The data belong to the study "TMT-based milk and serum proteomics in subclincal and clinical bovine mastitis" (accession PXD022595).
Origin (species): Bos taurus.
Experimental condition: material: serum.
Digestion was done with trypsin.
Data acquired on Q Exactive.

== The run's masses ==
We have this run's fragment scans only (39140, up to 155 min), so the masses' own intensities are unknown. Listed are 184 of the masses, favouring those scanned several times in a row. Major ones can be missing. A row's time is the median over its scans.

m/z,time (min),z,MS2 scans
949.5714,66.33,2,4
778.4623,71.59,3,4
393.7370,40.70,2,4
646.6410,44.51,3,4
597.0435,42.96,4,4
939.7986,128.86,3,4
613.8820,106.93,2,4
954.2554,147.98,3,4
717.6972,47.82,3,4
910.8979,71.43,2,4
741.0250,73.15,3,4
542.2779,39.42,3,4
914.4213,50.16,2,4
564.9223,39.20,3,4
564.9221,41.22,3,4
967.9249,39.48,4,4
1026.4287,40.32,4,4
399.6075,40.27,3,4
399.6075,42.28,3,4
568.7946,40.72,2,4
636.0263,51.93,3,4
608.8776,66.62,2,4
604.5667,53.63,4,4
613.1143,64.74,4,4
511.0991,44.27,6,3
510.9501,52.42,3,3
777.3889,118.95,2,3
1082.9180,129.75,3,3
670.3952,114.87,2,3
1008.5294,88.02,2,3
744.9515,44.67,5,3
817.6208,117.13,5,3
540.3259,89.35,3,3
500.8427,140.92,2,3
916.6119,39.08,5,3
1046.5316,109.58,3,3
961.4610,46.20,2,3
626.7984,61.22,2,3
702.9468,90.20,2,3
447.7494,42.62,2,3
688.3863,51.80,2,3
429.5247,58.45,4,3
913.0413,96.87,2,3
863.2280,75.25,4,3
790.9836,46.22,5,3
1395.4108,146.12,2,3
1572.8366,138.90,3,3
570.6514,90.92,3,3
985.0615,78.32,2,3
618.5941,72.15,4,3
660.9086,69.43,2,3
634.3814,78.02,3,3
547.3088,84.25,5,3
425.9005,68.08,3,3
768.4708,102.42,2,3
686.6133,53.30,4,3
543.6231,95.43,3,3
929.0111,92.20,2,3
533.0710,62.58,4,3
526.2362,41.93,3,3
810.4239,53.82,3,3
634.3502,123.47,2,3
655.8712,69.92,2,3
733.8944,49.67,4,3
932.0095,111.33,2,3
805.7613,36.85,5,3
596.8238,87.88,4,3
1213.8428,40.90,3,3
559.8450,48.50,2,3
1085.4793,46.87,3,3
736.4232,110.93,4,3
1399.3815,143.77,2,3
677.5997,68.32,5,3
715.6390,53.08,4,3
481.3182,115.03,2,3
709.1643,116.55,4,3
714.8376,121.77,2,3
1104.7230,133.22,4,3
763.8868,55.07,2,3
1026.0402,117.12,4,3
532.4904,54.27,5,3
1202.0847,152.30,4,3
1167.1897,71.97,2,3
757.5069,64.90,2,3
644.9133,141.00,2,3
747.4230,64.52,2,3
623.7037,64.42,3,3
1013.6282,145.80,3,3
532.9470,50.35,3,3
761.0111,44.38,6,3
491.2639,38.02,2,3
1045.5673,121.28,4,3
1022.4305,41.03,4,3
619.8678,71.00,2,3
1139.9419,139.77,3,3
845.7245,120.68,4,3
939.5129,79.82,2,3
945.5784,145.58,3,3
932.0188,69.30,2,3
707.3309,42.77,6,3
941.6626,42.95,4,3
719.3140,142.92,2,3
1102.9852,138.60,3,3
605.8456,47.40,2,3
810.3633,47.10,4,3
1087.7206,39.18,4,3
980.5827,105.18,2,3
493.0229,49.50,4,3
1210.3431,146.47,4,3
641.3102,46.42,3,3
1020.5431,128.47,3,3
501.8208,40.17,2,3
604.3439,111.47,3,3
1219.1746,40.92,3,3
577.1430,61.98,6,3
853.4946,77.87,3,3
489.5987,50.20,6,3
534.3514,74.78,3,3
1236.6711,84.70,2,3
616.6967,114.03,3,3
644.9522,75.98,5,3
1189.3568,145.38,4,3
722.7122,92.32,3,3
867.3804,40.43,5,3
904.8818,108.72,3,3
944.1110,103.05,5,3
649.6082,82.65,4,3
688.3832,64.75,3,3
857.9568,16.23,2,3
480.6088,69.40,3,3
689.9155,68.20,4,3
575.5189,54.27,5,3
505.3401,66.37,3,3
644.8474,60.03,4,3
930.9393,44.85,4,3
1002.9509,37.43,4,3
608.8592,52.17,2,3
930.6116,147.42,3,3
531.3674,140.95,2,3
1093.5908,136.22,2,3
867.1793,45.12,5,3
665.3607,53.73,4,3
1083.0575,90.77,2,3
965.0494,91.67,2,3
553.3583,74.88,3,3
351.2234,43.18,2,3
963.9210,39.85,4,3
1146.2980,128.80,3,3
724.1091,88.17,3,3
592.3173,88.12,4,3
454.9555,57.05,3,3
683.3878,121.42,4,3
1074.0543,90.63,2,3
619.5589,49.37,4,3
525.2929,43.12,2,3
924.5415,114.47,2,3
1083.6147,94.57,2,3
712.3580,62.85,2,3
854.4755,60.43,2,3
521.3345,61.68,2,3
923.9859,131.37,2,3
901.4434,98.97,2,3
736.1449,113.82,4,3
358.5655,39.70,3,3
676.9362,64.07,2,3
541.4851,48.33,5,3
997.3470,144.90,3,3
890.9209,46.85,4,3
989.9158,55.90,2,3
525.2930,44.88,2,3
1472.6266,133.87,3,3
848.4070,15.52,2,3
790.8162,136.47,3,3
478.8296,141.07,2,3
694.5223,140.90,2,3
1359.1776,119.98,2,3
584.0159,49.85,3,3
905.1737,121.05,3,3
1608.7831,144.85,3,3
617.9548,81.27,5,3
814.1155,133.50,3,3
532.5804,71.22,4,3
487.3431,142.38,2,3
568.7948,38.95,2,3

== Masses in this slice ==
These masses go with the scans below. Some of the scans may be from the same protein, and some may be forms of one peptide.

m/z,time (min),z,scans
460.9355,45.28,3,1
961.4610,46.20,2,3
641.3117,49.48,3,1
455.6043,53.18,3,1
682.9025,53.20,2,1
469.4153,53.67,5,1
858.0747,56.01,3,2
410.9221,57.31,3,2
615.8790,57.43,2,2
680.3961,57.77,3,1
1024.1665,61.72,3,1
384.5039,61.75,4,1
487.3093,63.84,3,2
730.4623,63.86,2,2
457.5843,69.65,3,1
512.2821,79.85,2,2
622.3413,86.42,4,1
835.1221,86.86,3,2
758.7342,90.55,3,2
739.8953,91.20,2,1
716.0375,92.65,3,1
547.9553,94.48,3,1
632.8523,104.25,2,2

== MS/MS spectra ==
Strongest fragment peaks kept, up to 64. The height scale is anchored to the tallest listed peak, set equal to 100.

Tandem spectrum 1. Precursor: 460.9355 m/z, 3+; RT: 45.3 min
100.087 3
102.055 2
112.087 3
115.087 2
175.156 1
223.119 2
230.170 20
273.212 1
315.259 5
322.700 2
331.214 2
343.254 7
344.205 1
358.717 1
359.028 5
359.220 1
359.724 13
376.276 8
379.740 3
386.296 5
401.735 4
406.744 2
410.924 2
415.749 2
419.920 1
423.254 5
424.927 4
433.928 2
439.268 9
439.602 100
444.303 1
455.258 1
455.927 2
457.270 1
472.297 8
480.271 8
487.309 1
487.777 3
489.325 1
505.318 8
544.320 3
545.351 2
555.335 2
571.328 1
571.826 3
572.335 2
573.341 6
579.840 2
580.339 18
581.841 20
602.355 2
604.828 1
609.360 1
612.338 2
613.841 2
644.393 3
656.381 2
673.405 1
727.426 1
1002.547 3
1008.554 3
Ions assigned:
376.276 → y1
505.318 → y2
331.214 → y3²⁺
455.258 → y5²⁺
343.254 → b1
472.297 → b2
573.341 → b3
487.309 → y2-H2O
644.393 → y3-NH3
322.700 → y3-NH3²⁺
423.254 → y5-CH4SO²⁺
555.335 → b3-H2O
656.381 → b4-CH4SO
315.259 → a1
444.303 → a2
545.351 → a3
439.602 → prec-CH4SO³⁺
102.055 → imm. E
112.087 → imm. R-NH3
230.170 → whole tag
Putative IDs:
  [TMT6plex]-IETM[Oxidation]REK[TMT6plex], near certain, 99%

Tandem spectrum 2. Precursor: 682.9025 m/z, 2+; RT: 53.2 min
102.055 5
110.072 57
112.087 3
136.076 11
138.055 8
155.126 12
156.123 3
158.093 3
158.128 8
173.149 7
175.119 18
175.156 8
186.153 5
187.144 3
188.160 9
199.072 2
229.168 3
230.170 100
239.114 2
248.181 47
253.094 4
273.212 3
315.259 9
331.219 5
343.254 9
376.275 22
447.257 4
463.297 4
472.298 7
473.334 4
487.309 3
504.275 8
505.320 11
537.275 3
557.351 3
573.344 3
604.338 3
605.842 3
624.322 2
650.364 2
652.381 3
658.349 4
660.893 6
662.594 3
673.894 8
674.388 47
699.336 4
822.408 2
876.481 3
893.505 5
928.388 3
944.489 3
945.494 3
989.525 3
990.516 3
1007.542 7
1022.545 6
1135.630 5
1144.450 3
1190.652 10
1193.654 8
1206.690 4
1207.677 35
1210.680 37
Relative to scan 1, this peptide measures about 15.99 Da lighter. Recurring here: scan 1's b1, b2, b3, y1 and y2. Shifted by that mass, divided by the ion's charge: scan 1's y5²⁺ to 447.257.
Ions assigned:
376.275 → y1
505.320 → y2
893.505 → y5
447.257 → y5²⁺
1022.545 → y6
343.254 → b1
472.298 → b2
573.344 → b3
989.525 → b6
487.309 → y2-H2O
876.481 → y5-NH3
315.259 → a1
673.894 → prec-H2O²⁺
674.388 → prec-NH3²⁺
102.055 → imm. E
112.087 → imm. R-NH3
230.170 → whole tag
Putative IDs:
  [TMT6plex]-IETMREK[TMT6plex], very likely, 95%

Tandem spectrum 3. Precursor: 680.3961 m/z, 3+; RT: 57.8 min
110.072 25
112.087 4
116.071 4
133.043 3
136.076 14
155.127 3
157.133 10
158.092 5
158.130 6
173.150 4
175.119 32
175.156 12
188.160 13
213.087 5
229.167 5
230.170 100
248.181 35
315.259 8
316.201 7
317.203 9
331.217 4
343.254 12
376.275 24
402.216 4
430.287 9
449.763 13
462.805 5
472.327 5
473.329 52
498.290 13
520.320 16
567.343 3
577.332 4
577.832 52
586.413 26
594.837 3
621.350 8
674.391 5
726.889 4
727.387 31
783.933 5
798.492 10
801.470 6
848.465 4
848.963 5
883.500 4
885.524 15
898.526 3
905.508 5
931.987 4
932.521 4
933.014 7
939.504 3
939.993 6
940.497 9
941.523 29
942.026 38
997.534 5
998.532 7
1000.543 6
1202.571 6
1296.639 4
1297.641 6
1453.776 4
Ions assigned:
376.275 → y1
473.329 → y2
586.413 → y3
798.492 → y5
885.524 → y6
1000.543 → y7
848.963 → y11²⁺
343.254 → b1
430.287 → b2
567.343 → b3
462.805 → b4²⁺
520.320 → b5²⁺
577.832 → b6²⁺
621.350 → b7²⁺
1453.776 → b9
727.387 → b9²⁺
783.933 → b10²⁺
315.259 → a1
674.391 → prec-H2O³⁺
213.087 → internal PD
110.072 → imm. H
230.170 → whole tag
Putative IDs:
  [TMT6plex]-LSHK[TMT6plex]DDSPDLPK[TMT6plex], near certain, 99%

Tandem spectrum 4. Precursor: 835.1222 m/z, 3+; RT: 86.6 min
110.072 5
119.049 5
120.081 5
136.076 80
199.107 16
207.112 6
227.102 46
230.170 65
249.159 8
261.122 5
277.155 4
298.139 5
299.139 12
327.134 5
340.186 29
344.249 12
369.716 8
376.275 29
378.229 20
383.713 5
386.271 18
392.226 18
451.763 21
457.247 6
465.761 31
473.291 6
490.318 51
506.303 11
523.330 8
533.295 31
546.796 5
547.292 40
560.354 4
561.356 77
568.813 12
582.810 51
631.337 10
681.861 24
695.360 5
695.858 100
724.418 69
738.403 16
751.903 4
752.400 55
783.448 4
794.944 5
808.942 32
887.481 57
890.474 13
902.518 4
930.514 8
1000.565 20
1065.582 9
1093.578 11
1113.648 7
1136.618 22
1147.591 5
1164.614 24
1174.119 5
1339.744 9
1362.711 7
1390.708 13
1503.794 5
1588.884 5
Ions assigned:
376.275 → y1
490.318 → y2
561.356 → y3
724.418 → y4
887.481 → y5
1000.565 → y6
1113.648 → y7
1339.744 → y9
386.271 → b1
523.330 → b2
783.448 → b4
392.226 → b4²⁺
930.514 → b5
465.761 → b5²⁺
1093.578 → b6
547.292 → b6²⁺
1164.614 → b7
582.810 → b7²⁺
631.337 → b8²⁺
1390.708 → b9
695.858 → b9²⁺
1503.794 → b10
752.400 → b10²⁺
808.942 → b11²⁺
890.474 → b12²⁺
473.291 → y2-NH3
506.303 → b2-NH3
383.713 → b4-NH3²⁺
457.247 → b5-NH3²⁺
1147.591 → b7-NH3
902.518 → a5
1065.582 → a6
1136.618 → a7
1362.711 → a9
199.107 → internal PE-CO
227.102 → internal PE
249.159 → internal LY-CO
261.122 → internal PY
277.155 → internal LY
298.139 → internal APE
299.139 → internal YY-CO
327.134 → internal YY
340.186 → internal PEL
110.072 → imm. H
120.081 → imm. F
136.076 → imm. Y
230.170 → whole tag
Putative IDs:
  [TMT6plex]-RHPYFYAPELLYYANK[TMT6plex], near certain, 99%

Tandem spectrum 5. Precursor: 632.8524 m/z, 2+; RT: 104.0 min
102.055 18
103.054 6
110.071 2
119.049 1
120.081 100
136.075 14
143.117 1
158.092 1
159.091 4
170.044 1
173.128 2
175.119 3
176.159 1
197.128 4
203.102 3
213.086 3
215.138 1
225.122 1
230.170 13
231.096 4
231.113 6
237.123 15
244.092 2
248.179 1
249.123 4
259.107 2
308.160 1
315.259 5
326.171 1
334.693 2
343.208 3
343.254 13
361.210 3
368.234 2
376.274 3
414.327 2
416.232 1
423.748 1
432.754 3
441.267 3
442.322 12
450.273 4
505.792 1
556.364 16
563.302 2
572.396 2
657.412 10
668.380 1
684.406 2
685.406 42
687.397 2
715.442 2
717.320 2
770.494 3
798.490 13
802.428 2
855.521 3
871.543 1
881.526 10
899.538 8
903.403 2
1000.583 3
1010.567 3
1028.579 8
Ions assigned:
237.123 → y2
343.254 → b1
442.322 → b2
556.364 → b3
685.406 → b4
798.490 → b5
899.538 → b6
1028.579 → b7
668.380 → b4-NH3
881.526 → b6-H2O
1010.567 → b7-H2O
315.259 → a1
414.327 → a2
657.412 → a4
770.494 → a5
871.543 → a6
1000.583 → a7
197.128 → internal LT-H2O
203.102 → internal TE-CO
213.086 → internal TE-H2O
215.138 → internal LT
231.096 → internal TE
244.092 → internal NE
102.055 → imm. E
120.081 → imm. F
230.170 → whole tag
Putative IDs:
  [TMT6plex]-LVNELTEFA, near certain, 99%

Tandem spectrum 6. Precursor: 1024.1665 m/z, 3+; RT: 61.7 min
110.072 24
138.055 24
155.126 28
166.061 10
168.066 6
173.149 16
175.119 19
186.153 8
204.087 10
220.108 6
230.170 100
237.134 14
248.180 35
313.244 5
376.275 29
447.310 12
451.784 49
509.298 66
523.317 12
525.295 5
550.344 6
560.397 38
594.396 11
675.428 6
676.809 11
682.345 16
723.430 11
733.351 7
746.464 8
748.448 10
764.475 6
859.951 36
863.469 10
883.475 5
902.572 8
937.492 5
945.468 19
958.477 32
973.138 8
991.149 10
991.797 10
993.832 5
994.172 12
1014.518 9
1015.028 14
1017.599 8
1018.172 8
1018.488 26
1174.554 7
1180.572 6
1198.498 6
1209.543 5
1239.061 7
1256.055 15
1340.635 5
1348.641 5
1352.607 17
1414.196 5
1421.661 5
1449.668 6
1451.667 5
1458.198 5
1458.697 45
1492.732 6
Ions assigned:
376.275 → y1
447.310 → y2
560.397 → y3
675.428 → y4
746.464 → y5
902.572 → y6
451.784 → y6²⁺
1017.599 → y7
509.298 → y7²⁺
682.345 → y10²⁺
1492.732 → y11
859.951 → y13²⁺
1014.518 → y16²⁺
1174.554 → y18²⁺
1239.061 → y19²⁺
945.468 → y20³⁺
991.149 → y21³⁺
237.134 → b2
594.396 → b3
723.430 → b4
883.475 → b5
1180.572 → b7
1352.607 → b9
676.809 → b9²⁺
733.351 → b10²⁺
1256.055 → b19²⁺
1018.172 → prec-H2O³⁺
1018.488 → prec-NH3³⁺
110.072 → imm. H
230.170 → whole tag
1015.028 → y16²⁺+i
Putative IDs:
  VHK[TMT6plex]EC[Carbamidomethyl]C[Carbamidomethyl]HGDLLEC[Carbamidomethyl]ADDRADLAK[TMT6plex], near certain, 99%

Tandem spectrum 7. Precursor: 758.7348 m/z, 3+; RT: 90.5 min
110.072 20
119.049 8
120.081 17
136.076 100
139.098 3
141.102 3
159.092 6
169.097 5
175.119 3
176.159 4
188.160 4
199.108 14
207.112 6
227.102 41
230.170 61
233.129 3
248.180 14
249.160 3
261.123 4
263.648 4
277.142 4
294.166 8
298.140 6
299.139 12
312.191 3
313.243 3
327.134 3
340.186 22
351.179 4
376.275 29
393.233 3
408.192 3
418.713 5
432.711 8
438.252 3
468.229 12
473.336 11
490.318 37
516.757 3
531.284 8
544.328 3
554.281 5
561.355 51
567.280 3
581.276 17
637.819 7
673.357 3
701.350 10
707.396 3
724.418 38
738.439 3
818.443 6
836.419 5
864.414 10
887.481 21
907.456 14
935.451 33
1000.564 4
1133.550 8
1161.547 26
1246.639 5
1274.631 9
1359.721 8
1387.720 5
Compared with scan 4, the neutral mass is about 229.16 Da lighter. Shared peaks include that scan's y1, y2, y3, y4, y5 and y6. Moved by the same mass, divided by the ion's charge: scan 4's b2 to 294.166, b4 to 554.281, b5 to 701.350, b5²⁺ to 351.179, b6 to 864.414.
Ions assigned:
376.275 → y1
490.318 → y2
561.355 → y3
724.418 → y4
887.481 → y5
1000.564 → y6
294.166 → b2
554.281 → b4
701.350 → b5
351.179 → b5²⁺
864.414 → b6
432.711 → b6²⁺
935.451 → b7
468.229 → b7²⁺
516.757 → b8²⁺
1161.547 → b9
581.276 → b9²⁺
1274.631 → b10
637.819 → b10²⁺
1387.720 → b11
544.328 → y3-NH3
707.396 → y4-NH3
277.142 → b2-NH3
673.357 → a5
836.419 → a6
907.456 → a7
1133.550 → a9
1246.639 → a10
1359.721 → a11
141.102 → internal AP-CO
169.097 → internal AP
199.108 → internal PE-CO
227.102 → internal PE
233.129 → internal PY-CO
261.123 → internal PY
298.140 → internal APE
299.139 → internal YY-CO
327.134 → internal YY
340.186 → internal PEL
408.192 → internal PYF
110.072 → imm. H
120.081 → imm. F
136.076 → imm. Y
230.170 → whole tag
Putative IDs:
  RHPYFYAPELLYYANK[TMT6plex], near certain, 99%

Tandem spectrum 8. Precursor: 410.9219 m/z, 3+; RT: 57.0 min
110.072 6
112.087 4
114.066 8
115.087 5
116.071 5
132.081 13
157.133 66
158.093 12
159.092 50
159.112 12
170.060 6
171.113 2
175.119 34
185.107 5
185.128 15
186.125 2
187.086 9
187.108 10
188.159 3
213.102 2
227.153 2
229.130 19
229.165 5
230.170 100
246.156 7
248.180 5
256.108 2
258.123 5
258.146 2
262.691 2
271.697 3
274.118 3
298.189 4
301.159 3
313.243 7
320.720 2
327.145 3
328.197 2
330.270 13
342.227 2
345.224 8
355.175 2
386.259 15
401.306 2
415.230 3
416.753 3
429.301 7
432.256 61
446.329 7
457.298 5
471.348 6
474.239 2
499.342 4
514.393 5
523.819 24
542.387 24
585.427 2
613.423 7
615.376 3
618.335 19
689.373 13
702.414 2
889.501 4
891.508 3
Ions assigned:
175.119 → y1
246.156 → y2
345.224 → y3
432.256 → y4
618.335 → y5
689.373 → y6
523.819 → y7²⁺
185.128 → b2
542.387 → b3
271.697 → b3²⁺
613.423 → b4
158.093 → y1-NH3
229.130 → y2-NH3
328.197 → y3-NH3
415.230 → y4-NH3
301.159 → y5-NH3²⁺
262.691 → b3-H2O²⁺
157.133 → a2
514.393 → a3
585.427 → a4
159.112 → internal SV-CO
171.113 → internal VA
187.108 → internal SV
256.108 → internal WS-H2O
258.123 → internal AW
258.146 → internal SVA
274.118 → internal WS
401.306 → internal K[TMT6plex]A-CO
429.301 → internal K[TMT6plex]A
471.348 → internal LK[TMT6plex]
702.414 → internal K[TMT6plex]AWS
112.087 → imm. R-NH3
159.092 → imm. W
230.170 → whole tag
Putative IDs:
  ALK[TMT6plex]AWSVAR, near certain, 99%

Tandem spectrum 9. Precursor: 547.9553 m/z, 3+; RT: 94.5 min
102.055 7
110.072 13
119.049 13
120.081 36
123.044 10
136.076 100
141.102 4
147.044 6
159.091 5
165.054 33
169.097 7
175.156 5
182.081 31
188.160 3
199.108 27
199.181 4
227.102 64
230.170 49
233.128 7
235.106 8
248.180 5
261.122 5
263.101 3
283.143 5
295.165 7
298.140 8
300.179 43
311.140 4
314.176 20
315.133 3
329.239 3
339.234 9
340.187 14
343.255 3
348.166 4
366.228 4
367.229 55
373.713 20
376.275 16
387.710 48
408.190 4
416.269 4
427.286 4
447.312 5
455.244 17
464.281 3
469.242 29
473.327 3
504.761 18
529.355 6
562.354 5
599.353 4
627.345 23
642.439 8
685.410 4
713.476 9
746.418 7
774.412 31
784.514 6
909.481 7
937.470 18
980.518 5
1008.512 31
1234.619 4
Ions assigned:
182.081 → y1
295.165 → y2
367.229 → b1
464.281 → b2
627.345 → b3
314.176 → b3²⁺
774.412 → b4
387.710 → b4²⁺
937.470 → b5
469.242 → b5²⁺
1008.512 → b6
504.761 → b6²⁺
1234.619 → b8
339.234 → a1
599.353 → a3
746.418 → a4
909.481 → a5
980.518 → a6
141.102 → internal AP-CO
169.097 → internal AP
199.108 → internal PE-CO
227.102 → internal PE
233.128 → internal PY-CO
235.106 → internal YA
261.122 → internal PY
283.143 → internal YF-CO
298.140 → internal APE
311.140 → internal YF
340.187 → internal PEL
408.190 → internal PYF
102.055 → imm. E
110.072 → imm. H
120.081 → imm. F
136.076 → imm. Y
230.170 → whole tag
Putative IDs:
  [TMT6plex]-HPYFYAPELLY, near certain, 99%

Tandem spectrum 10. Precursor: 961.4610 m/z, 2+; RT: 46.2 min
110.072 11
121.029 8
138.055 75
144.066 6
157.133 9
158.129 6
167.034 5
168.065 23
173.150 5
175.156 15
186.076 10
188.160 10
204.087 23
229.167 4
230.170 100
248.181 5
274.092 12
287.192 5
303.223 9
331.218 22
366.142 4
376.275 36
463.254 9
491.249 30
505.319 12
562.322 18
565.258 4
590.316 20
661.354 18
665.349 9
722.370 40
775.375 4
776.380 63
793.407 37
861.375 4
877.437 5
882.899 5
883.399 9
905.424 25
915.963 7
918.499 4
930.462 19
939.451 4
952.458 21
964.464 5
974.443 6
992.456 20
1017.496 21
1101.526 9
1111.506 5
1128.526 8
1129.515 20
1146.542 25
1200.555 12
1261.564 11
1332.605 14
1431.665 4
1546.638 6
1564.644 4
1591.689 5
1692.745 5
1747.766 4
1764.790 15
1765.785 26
Ions assigned:
376.275 → y1
505.319 → y2
665.349 → y3
722.370 → y4
793.407 → y5
930.462 → y6
1017.496 → y7
1146.542 → y8
1261.564 → y9
1332.605 → y10
1431.665 → y11
1591.689 → y12
331.218 → b1
491.249 → b2
590.316 → b3
661.354 → b4
776.380 → b5
905.424 → b6
992.456 → b7
1129.515 → b8
565.258 → b8²⁺
1200.555 → b9
1546.638 → b12
1128.526 → y8-H2O
974.443 → b7-H2O
1111.506 → b8-H2O
303.223 → a1
463.254 → a2
562.322 → a3
964.464 → a7
1101.526 → a8
952.458 → prec-H2O²⁺
110.072 → imm. H
230.170 → whole tag
Putative IDs:
  [TMT6plex]-TC[Carbamidomethyl]VADESHAGC[Carbamidomethyl]EK[TMT6plex], near certain, 99%

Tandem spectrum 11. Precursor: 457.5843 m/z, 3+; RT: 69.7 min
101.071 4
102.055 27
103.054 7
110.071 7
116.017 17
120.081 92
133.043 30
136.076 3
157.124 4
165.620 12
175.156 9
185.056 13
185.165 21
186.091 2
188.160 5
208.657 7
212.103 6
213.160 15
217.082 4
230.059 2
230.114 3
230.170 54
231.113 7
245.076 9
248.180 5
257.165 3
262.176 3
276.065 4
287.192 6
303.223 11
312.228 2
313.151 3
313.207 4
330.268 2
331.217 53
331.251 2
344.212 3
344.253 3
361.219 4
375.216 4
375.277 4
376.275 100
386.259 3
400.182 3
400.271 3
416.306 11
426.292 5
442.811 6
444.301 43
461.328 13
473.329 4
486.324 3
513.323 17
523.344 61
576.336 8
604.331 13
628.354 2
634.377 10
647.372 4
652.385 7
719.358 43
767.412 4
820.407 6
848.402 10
Ions assigned:
376.275 → y1
523.344 → y2
262.176 → y2²⁺
652.385 → y3
767.412 → y4
331.217 → b1
444.301 → b2
604.331 → b3
719.358 → b4
848.402 → b5
634.377 → y3-H2O
426.292 → b2-H2O
303.223 → a1
416.306 → a2
576.336 → a3
820.407 → a5
217.082 → internal DE-CO
245.076 → internal DE
276.065 → internal C[Carbamidomethyl]D
102.055 → imm. E
120.081 → imm. F
133.043 → imm. C(cam)
230.170 → whole tag
Putative IDs:
  [TMT6plex]-TLC[Carbamidomethyl]DEFK[TMT6plex], near certain, 99%

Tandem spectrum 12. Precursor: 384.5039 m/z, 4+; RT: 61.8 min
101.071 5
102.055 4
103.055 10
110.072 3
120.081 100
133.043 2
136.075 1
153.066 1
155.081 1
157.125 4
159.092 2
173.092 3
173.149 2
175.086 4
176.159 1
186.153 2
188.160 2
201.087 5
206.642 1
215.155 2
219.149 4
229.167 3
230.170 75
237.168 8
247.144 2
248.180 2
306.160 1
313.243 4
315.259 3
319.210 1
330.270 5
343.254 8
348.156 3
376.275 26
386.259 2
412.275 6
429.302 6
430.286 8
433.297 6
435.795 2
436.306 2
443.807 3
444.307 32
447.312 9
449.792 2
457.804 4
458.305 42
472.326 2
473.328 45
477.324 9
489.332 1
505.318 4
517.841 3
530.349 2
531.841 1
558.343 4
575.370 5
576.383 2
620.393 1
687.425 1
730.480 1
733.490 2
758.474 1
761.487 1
Ions assigned:
376.275 → y1
473.328 → y2
237.168 → y2²⁺
620.393 → y3
489.332 → y4²⁺
343.254 → b1
430.286 → b2
558.343 → b3
458.305 → b4²⁺
531.841 → b5²⁺
412.275 → b2-H2O
449.792 → b4-NH3²⁺
315.259 → a1
530.349 → a3
101.071 → imm. Q
120.081 → imm. F
230.170 → whole tag
Putative IDs:
  [TMT6plex]-LSQK[TMT6plex]FPK[TMT6plex], near certain, 99%

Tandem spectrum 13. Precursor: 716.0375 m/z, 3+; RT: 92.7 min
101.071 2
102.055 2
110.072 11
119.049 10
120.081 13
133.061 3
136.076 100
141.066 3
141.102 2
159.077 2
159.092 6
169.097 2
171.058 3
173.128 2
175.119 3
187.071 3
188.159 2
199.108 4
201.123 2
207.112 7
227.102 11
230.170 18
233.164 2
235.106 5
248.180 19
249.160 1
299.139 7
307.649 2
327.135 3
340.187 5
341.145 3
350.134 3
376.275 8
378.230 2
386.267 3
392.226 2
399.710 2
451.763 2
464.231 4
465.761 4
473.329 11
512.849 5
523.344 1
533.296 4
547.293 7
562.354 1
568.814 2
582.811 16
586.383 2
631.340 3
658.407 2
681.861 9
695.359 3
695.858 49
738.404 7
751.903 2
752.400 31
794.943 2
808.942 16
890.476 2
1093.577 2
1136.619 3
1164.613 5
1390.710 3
Against scan 4, the neutral mass is about 357.25 Da lighter. Shared peaks include scan 4's b7, b7²⁺, b8²⁺, b9, b9²⁺, b10²⁺, b11²⁺ and b12²⁺. Shifted by that mass: scan 4's y2 to 133.061 (y1 here).
Ions assigned:
133.061 → y1
386.267 → b1
392.226 → b4²⁺
465.761 → b5²⁺
1093.577 → b6
547.293 → b6²⁺
1164.613 → b7
582.811 → b7²⁺
631.340 → b8²⁺
1390.710 → b9
695.858 → b9²⁺
752.400 → b10²⁺
808.942 → b11²⁺
890.476 → b12²⁺
187.071 → y2-NH3
350.134 → y3-NH3
1136.619 → a7
141.102 → internal AP-CO
169.097 → internal AP
199.108 → internal PE-CO
207.112 → internal YA-CO
227.102 → internal PE
235.106 → internal YA
299.139 → internal YY-CO
327.135 → internal YY
340.187 → internal PEL
102.055 → imm. E
110.072 → imm. H
120.081 → imm. F
136.076 → imm. Y
230.170 → whole tag
Putative IDs:
  [TMT6plex]-RHPYFYAPELLYYAN, near certain, 99%

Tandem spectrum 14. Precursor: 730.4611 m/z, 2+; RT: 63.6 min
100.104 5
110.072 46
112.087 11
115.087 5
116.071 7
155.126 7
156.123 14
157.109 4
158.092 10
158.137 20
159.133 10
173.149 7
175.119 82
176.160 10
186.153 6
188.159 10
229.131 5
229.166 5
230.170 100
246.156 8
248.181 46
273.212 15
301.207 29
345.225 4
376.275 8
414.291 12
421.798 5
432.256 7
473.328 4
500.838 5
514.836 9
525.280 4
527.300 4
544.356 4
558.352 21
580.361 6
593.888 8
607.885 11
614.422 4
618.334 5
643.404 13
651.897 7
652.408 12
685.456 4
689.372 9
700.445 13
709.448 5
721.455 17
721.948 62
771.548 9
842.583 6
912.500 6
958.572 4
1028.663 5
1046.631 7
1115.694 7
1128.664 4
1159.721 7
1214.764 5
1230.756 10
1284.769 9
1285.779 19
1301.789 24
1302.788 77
Compared with scan 8, this peptide measures about 229.16 Da heavier. Shared peaks include scan 8's y1, y2, y3, y4, y5 and y6. Shifted by that mass: that scan's b2 to 414.291, b3 to 771.548, b4 to 842.583.
Ions assigned:
175.119 → y1
246.156 → y2
345.225 → y3
432.256 → y4
618.334 → y5
689.372 → y6
1046.631 → y7
1159.721 → y8
580.361 → y8²⁺
301.207 → b1
414.291 → b2
771.548 → b3
842.583 → b4
421.798 → b4²⁺
1028.663 → b5
514.836 → b5²⁺
1115.694 → b6
558.352 → b6²⁺
1214.764 → b7
607.885 → b7²⁺
643.404 → b8²⁺
157.109 → y1-H2O
158.092 → y1-NH3
229.131 → y2-NH3
273.212 → a1
721.455 → prec-H2O²⁺
721.948 → prec-NH3²⁺
112.087 → imm. R-NH3
230.170 → whole tag
Putative IDs:
  [TMT6plex]-ALK[TMT6plex]AWSVAR, near certain, 99%

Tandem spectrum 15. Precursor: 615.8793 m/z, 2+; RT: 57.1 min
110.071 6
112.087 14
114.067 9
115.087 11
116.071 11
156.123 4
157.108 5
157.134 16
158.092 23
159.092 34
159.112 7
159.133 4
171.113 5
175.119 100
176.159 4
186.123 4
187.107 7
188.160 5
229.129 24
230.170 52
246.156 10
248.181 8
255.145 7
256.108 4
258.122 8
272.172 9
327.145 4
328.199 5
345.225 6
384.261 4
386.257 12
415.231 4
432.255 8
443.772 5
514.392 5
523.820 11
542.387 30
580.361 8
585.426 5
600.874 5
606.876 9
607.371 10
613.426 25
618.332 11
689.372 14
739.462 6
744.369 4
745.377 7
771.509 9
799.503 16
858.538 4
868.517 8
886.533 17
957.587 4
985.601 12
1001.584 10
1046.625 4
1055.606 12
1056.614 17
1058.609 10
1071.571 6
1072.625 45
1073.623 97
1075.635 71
Same neutral mass as scan 8, in a different charge state and at about the same time. Recurring here: scan 8's b4, y1, y2, y3, y4, y5, y6 and y7²⁺.
Ions assigned:
175.119 → y1
246.156 → y2
345.225 → y3
432.255 → y4
618.332 → y5
689.372 → y6
1046.625 → y7
523.820 → y7²⁺
580.361 → y8²⁺
542.387 → b3
613.426 → b4
799.503 → b5
886.533 → b6
443.772 → b6²⁺
985.601 → b7
157.108 → y1-H2O
158.092 → y1-NH3
229.129 → y2-NH3
328.199 → y3-NH3
415.231 → y4-NH3
868.517 → b6-H2O
157.134 → a2
514.392 → a3
585.426 → a4
771.509 → a5
858.538 → a6
606.876 → prec-H2O²⁺
607.371 → prec-NH3²⁺
159.112 → internal SV-CO
171.113 → internal VA
187.107 → internal SV
258.122 → internal AW
112.087 → imm. R-NH3
159.092 → imm. W
230.170 → whole tag
Putative IDs:
  ALK[TMT6plex]AWSVAR, near certain, 99%

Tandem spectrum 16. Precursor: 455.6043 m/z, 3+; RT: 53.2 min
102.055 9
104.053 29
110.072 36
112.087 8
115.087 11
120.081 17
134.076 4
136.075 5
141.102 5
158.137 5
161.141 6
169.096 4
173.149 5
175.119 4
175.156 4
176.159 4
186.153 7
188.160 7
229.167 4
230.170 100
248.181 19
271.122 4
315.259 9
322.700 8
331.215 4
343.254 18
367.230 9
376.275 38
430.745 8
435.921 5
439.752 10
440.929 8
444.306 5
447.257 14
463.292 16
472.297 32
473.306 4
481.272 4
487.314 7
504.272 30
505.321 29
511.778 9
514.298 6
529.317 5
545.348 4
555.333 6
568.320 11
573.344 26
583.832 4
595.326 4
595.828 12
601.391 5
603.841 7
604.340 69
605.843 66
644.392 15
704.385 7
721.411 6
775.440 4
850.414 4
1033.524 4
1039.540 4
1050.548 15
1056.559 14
Same neutral mass as scan 2, at another charge and at about the same time. The peaks in common include that scan's b1, b2, b3, y1, y2 and y5²⁺.
Ions assigned:
376.275 → y1
505.321 → y2
331.215 → y3²⁺
447.257 → y5²⁺
511.778 → y6²⁺
343.254 → b1
472.297 → b2
573.344 → b3
704.385 → b4
430.745 → b5²⁺
644.392 → y3-NH3
322.700 → y3-NH3²⁺
775.440 → y4-NH3
555.333 → b3-H2O
315.259 → a1
444.306 → a2
545.348 → a3
102.055 → imm. E
104.053 → imm. M
112.087 → imm. R-NH3
230.170 → whole tag
Putative IDs:
  [TMT6plex]-IETMREK[TMT6plex], near certain, 99%

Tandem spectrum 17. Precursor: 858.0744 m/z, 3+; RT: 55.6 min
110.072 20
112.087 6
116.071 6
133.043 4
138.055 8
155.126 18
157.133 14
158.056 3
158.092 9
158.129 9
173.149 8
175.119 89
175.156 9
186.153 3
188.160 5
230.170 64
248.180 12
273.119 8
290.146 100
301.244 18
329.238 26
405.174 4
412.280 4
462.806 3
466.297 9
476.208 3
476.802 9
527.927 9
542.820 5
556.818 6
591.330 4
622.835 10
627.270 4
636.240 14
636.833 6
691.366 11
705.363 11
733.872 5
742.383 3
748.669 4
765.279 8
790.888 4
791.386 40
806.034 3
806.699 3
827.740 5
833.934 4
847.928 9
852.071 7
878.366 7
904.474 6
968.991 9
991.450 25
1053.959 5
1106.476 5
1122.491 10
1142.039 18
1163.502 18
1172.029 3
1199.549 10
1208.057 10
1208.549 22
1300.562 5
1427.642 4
Ions assigned:
175.119 → y1
290.146 → y2
405.174 → y3
476.208 → y4
636.240 → y5
765.279 → y6
878.366 → y7
991.450 → y8
1106.476 → y9
1163.502 → y10
1300.562 → y11
1053.959 → y15²⁺
1122.491 → y16²⁺
748.669 → y16³⁺
329.238 → b1
466.297 → b2
412.280 → b3²⁺
476.802 → b4²⁺
556.818 → b5²⁺
636.833 → b6²⁺
705.363 → b7²⁺
733.872 → b8²⁺
791.386 → b9²⁺
847.928 → b10²⁺
904.474 → b11²⁺
968.991 → b12²⁺
1142.039 → b15²⁺
1199.549 → b16²⁺
158.092 → y1-NH3
273.119 → y2-NH3
301.244 → a1
852.071 → prec-H2O³⁺
110.072 → imm. H
112.087 → imm. R-NH3
133.043 → imm. C(cam)
230.170 → whole tag
Putative IDs:
  [TMT6plex]-VHK[TMT6plex]EC[Carbamidomethyl]C[Carbamidomethyl]HGDLLEC[Carbamidomethyl]ADDR, near certain, 99%

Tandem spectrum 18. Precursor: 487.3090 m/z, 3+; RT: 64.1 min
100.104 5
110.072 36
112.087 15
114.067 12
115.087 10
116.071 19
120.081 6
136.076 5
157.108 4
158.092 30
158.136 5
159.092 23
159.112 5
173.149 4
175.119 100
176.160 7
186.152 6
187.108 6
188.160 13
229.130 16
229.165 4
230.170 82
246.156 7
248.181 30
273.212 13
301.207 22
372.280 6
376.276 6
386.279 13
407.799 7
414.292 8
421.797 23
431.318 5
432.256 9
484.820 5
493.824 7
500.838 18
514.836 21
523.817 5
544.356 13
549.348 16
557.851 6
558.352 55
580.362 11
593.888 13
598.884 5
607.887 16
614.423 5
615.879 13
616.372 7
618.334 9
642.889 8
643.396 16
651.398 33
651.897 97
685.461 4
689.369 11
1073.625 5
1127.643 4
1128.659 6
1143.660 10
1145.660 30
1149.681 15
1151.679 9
The same neutral mass as scan 14, in a different charge state. Shared peaks include scan 14's b6²⁺, b7²⁺, y1, y2, y4, y5, y6 and y8²⁺.
Ions assigned:
175.119 → y1
246.156 → y2
432.256 → y4
618.334 → y5
689.369 → y6
523.817 → y7²⁺
580.362 → y8²⁺
301.207 → b1
414.292 → b2
386.279 → b3²⁺
421.797 → b4²⁺
514.836 → b5²⁺
558.352 → b6²⁺
607.887 → b7²⁺
157.108 → y1-H2O
158.092 → y1-NH3
229.130 → y2-NH3
549.348 → b6-H2O²⁺
598.884 → b7-H2O²⁺
273.212 → a1
159.112 → internal SV-CO
187.108 → internal SV
112.087 → imm. R-NH3
159.092 → imm. W
230.170 → whole tag
Putative IDs:
  [TMT6plex]-ALK[TMT6plex]AWSVAR, near certain, 99%

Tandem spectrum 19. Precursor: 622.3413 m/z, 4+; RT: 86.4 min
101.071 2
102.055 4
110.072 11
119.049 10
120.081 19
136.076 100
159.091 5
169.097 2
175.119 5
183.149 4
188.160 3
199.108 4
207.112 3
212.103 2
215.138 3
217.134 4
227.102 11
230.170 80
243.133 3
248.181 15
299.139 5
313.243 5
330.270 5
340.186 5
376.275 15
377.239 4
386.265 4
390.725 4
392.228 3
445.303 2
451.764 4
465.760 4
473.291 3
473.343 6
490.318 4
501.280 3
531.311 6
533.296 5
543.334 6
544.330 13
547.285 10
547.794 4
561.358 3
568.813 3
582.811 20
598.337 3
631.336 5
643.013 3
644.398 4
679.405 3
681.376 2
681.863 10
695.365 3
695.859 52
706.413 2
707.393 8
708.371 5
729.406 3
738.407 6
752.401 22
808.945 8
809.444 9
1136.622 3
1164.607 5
Ions assigned: no assignments
Putative IDs: no confident match

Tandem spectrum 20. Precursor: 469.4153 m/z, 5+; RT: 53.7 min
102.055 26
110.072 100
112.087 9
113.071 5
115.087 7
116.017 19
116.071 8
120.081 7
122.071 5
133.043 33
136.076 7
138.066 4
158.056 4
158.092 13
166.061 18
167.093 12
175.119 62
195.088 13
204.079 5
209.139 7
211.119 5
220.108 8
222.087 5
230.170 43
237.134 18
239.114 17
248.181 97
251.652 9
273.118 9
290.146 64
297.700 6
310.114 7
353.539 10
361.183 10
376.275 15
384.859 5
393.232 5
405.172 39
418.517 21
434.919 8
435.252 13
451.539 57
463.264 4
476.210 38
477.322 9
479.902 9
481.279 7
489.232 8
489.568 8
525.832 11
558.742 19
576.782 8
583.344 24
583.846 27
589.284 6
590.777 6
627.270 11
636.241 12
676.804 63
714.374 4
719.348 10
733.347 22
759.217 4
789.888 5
Against scan 17, the neutral mass is about 229.16 Da lighter. The peaks in common include scan 17's y1, y2, y3, y4 and y5. Shifted by that mass, divided by the ion's charge: scan 17's b2 to 237.134, b3²⁺ to 297.700, b7²⁺ to 590.777, b9²⁺ to 676.804, b10²⁺ to 733.347.
Ions assigned:
175.119 → y1
290.146 → y2
405.172 → y3
476.210 → y4
636.241 → y5
237.134 → b2
297.700 → b3²⁺
590.777 → b7²⁺
676.804 → b9²⁺
451.539 → b9³⁺
733.347 → b10²⁺
489.232 → b10³⁺
789.888 → b11²⁺
158.092 → y1-NH3
273.118 → y2-NH3
310.114 → y5-NH3²⁺
209.139 → a2
167.093 → internal HG-CO
195.088 → internal HG
102.055 → imm. E
110.072 → imm. H
112.087 → imm. R-NH3
133.043 → imm. C(cam)
230.170 → whole tag
489.568 → b10³⁺+i
Putative IDs:
  VHK[TMT6plex]EC[Carbamidomethyl]C[Carbamidomethyl]HGDLLEC[Carbamidomethyl]ADDR, near certain, 99%

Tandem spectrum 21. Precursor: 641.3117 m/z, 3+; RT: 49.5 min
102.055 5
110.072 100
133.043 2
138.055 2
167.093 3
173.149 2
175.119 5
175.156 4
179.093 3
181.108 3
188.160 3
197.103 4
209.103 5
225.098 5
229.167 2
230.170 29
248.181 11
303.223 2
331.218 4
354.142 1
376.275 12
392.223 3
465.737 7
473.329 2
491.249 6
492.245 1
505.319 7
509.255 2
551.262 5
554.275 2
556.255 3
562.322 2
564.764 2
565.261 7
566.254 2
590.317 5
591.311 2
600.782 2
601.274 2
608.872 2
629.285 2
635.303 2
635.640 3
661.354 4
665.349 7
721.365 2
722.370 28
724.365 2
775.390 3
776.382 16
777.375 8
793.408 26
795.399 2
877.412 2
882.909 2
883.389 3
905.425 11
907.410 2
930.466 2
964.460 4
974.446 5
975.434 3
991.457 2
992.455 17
The same neutral mass as scan 10, at another charge, but 3 min later. Recurring here: scan 10's b7, b8²⁺, y1, y2, y3, y4, y5 and y6.
Ions assigned:
376.275 → y1
505.319 → y2
665.349 → y3
722.370 → y4
793.408 → y5
930.466 → y6
465.737 → y6²⁺
509.255 → y7²⁺
331.218 → b1
491.249 → b2
590.317 → b3
661.354 → b4
776.382 → b5
905.425 → b6
992.455 → b7
565.261 → b8²⁺
600.782 → b9²⁺
629.285 → b10²⁺
775.390 → y5-H2O
564.764 → y8-H2O²⁺
974.446 → b7-H2O
556.255 → b8-H2O²⁺
303.223 → a1
562.322 → a3
964.460 → a7
635.303 → prec-H2O³⁺
635.640 → prec-NH3³⁺
181.108 → internal HA-CO
197.103 → internal SH-CO
209.103 → internal HA
225.098 → internal SH
354.142 → internal ESH
102.055 → imm. E
110.072 → imm. H
133.043 → imm. C(cam)
230.170 → whole tag
Putative IDs:
  [TMT6plex]-TC[Carbamidomethyl]VADESHAGC[Carbamidomethyl]EK[TMT6plex], near certain, 99%

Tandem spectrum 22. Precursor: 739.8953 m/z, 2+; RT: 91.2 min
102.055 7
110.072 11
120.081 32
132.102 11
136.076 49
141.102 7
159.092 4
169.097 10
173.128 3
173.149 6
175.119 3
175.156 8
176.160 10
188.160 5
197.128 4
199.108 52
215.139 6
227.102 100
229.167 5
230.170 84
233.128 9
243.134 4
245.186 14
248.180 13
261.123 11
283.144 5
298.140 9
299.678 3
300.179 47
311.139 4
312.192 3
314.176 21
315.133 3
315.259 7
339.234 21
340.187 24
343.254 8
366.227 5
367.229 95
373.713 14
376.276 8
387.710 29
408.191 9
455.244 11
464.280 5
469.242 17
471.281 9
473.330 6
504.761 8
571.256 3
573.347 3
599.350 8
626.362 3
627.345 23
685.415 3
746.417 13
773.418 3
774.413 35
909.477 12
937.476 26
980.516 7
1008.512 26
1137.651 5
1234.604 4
Relative to scan 9, the neutral mass is about 163.07 Da lighter. Recurring here: that scan's b2, b3, b4, b5, b5²⁺, b6, b6²⁺ and b8. Moved by the same mass: that scan's y2 to 132.102 (y1 here).
Ions assigned:
132.102 → y1
245.186 → y2
471.281 → y4
367.229 → b1
464.280 → b2
627.345 → b3
774.413 → b4
937.476 → b5
469.242 → b5²⁺
1008.512 → b6
504.761 → b6²⁺
1234.604 → b8
339.234 → a1
599.350 → a3
746.417 → a4
909.477 → a5
980.516 → a6
298.140 → internal APE
340.187 → internal PEL
408.191 → internal PYF
571.256 → internal PYFY
102.055 → imm. E
110.072 → imm. H
120.081 → imm. F
136.076 → imm. Y
230.170 → whole tag
Putative IDs:
  [TMT6plex]-HPYFYAPELL, near certain, 99%

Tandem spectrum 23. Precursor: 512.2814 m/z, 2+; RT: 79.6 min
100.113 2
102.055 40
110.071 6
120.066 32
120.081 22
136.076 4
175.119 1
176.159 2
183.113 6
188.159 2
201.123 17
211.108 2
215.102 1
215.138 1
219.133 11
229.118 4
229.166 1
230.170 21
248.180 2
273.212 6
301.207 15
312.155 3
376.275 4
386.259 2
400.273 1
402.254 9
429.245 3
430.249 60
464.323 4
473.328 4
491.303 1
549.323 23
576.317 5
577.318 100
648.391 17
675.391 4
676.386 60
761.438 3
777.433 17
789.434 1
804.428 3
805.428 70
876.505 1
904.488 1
Ions assigned:
120.066 → y1
219.133 → y2
301.207 → b1
430.249 → b2
577.318 → b3
676.386 → b4
805.428 → b5
904.488 → b6
102.055 → y1-H2O
201.123 → y2-H2O
273.212 → a1
402.254 → a2
549.323 → a3
648.391 → a4
777.433 → a5
876.505 → a6
211.108 → internal VE-H2O
229.118 → internal VE
120.081 → imm. F
230.170 → whole tag
Putative IDs:
  [TMT6plex]-AEFVEVT, near certain, 98%

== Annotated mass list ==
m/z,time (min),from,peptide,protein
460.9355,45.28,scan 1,[TMT6plex]-IETM[Oxidation]REK[TMT6plex],ALB
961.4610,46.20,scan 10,[TMT6plex]-TC[Carbamidomethyl]VADESHAGC[Carbamidomethyl]EK[TMT6plex],ALB
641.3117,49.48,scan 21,[TMT6plex]-TC[Carbamidomethyl]VADESHAGC[Carbamidomethyl]EK[TMT6plex],ALB
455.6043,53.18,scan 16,[TMT6plex]-IETMREK[TMT6plex],ALB
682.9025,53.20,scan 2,[TMT6plex]-IETMREK[TMT6plex],ALB
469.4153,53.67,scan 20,VHK[TMT6plex]EC[Carbamidomethyl]C[Carbamidomethyl]HGDLLEC[Carbamidomethyl]ADDR,ALB
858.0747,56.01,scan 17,[TMT6plex]-VHK[TMT6plex]EC[Carbamidomethyl]C[Carbamidomethyl]HGDLLEC[Carbamidomethyl]ADDR,ALB
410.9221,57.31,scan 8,ALK[TMT6plex]AWSVAR,ALB
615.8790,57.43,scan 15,ALK[TMT6plex]AWSVAR,ALB
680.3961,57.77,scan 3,[TMT6plex]-LSHK[TMT6plex]DDSPDLPK[TMT6plex],ALB
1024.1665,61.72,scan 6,VHK[TMT6plex]EC[Carbamidomethyl]C[Carbamidomethyl]HGDLLEC[Carbamidomethyl]ADDRADLAK[TMT6plex],ALB
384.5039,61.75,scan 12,[TMT6plex]-LSQK[TMT6plex]FPK[TMT6plex],ALB (or a close relative)
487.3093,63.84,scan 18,[TMT6plex]-ALK[TMT6plex]AWSVAR,ALB
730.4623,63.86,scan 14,[TMT6plex]-ALK[TMT6plex]AWSVAR,ALB
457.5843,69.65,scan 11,[TMT6plex]-TLC[Carbamidomethyl]DEFK[TMT6plex],ALB
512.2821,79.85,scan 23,[TMT6plex]-AEFVEVT,ALB (or a close relative)
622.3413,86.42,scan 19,unknown,-
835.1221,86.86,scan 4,[TMT6plex]-RHPYFYAPELLYYANK[TMT6plex],ALB
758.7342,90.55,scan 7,RHPYFYAPELLYYANK[TMT6plex],ALB
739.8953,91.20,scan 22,[TMT6plex]-HPYFYAPELL,ALB
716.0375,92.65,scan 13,[TMT6plex]-RHPYFYAPELLYYAN,ALB
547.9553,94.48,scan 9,[TMT6plex]-HPYFYAPELLY,ALB
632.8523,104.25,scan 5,[TMT6plex]-LVNELTEFA,ALB

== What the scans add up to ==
- Scans 1, 2, 3, 4, 5, 6, 7, 8, 9, 10, 11, 12, 13, 14, 15, 16, 17, 18, 20, 21, 22 and 23: 14 peptides of Albumin (ALB, P02769). These scans cover residues 66-74, 76-88, 127-138, 145-151, 168-183, 205-211, 233-255 and 264-285 of its 607 residues. 2 of the peptides could also come from a close relative.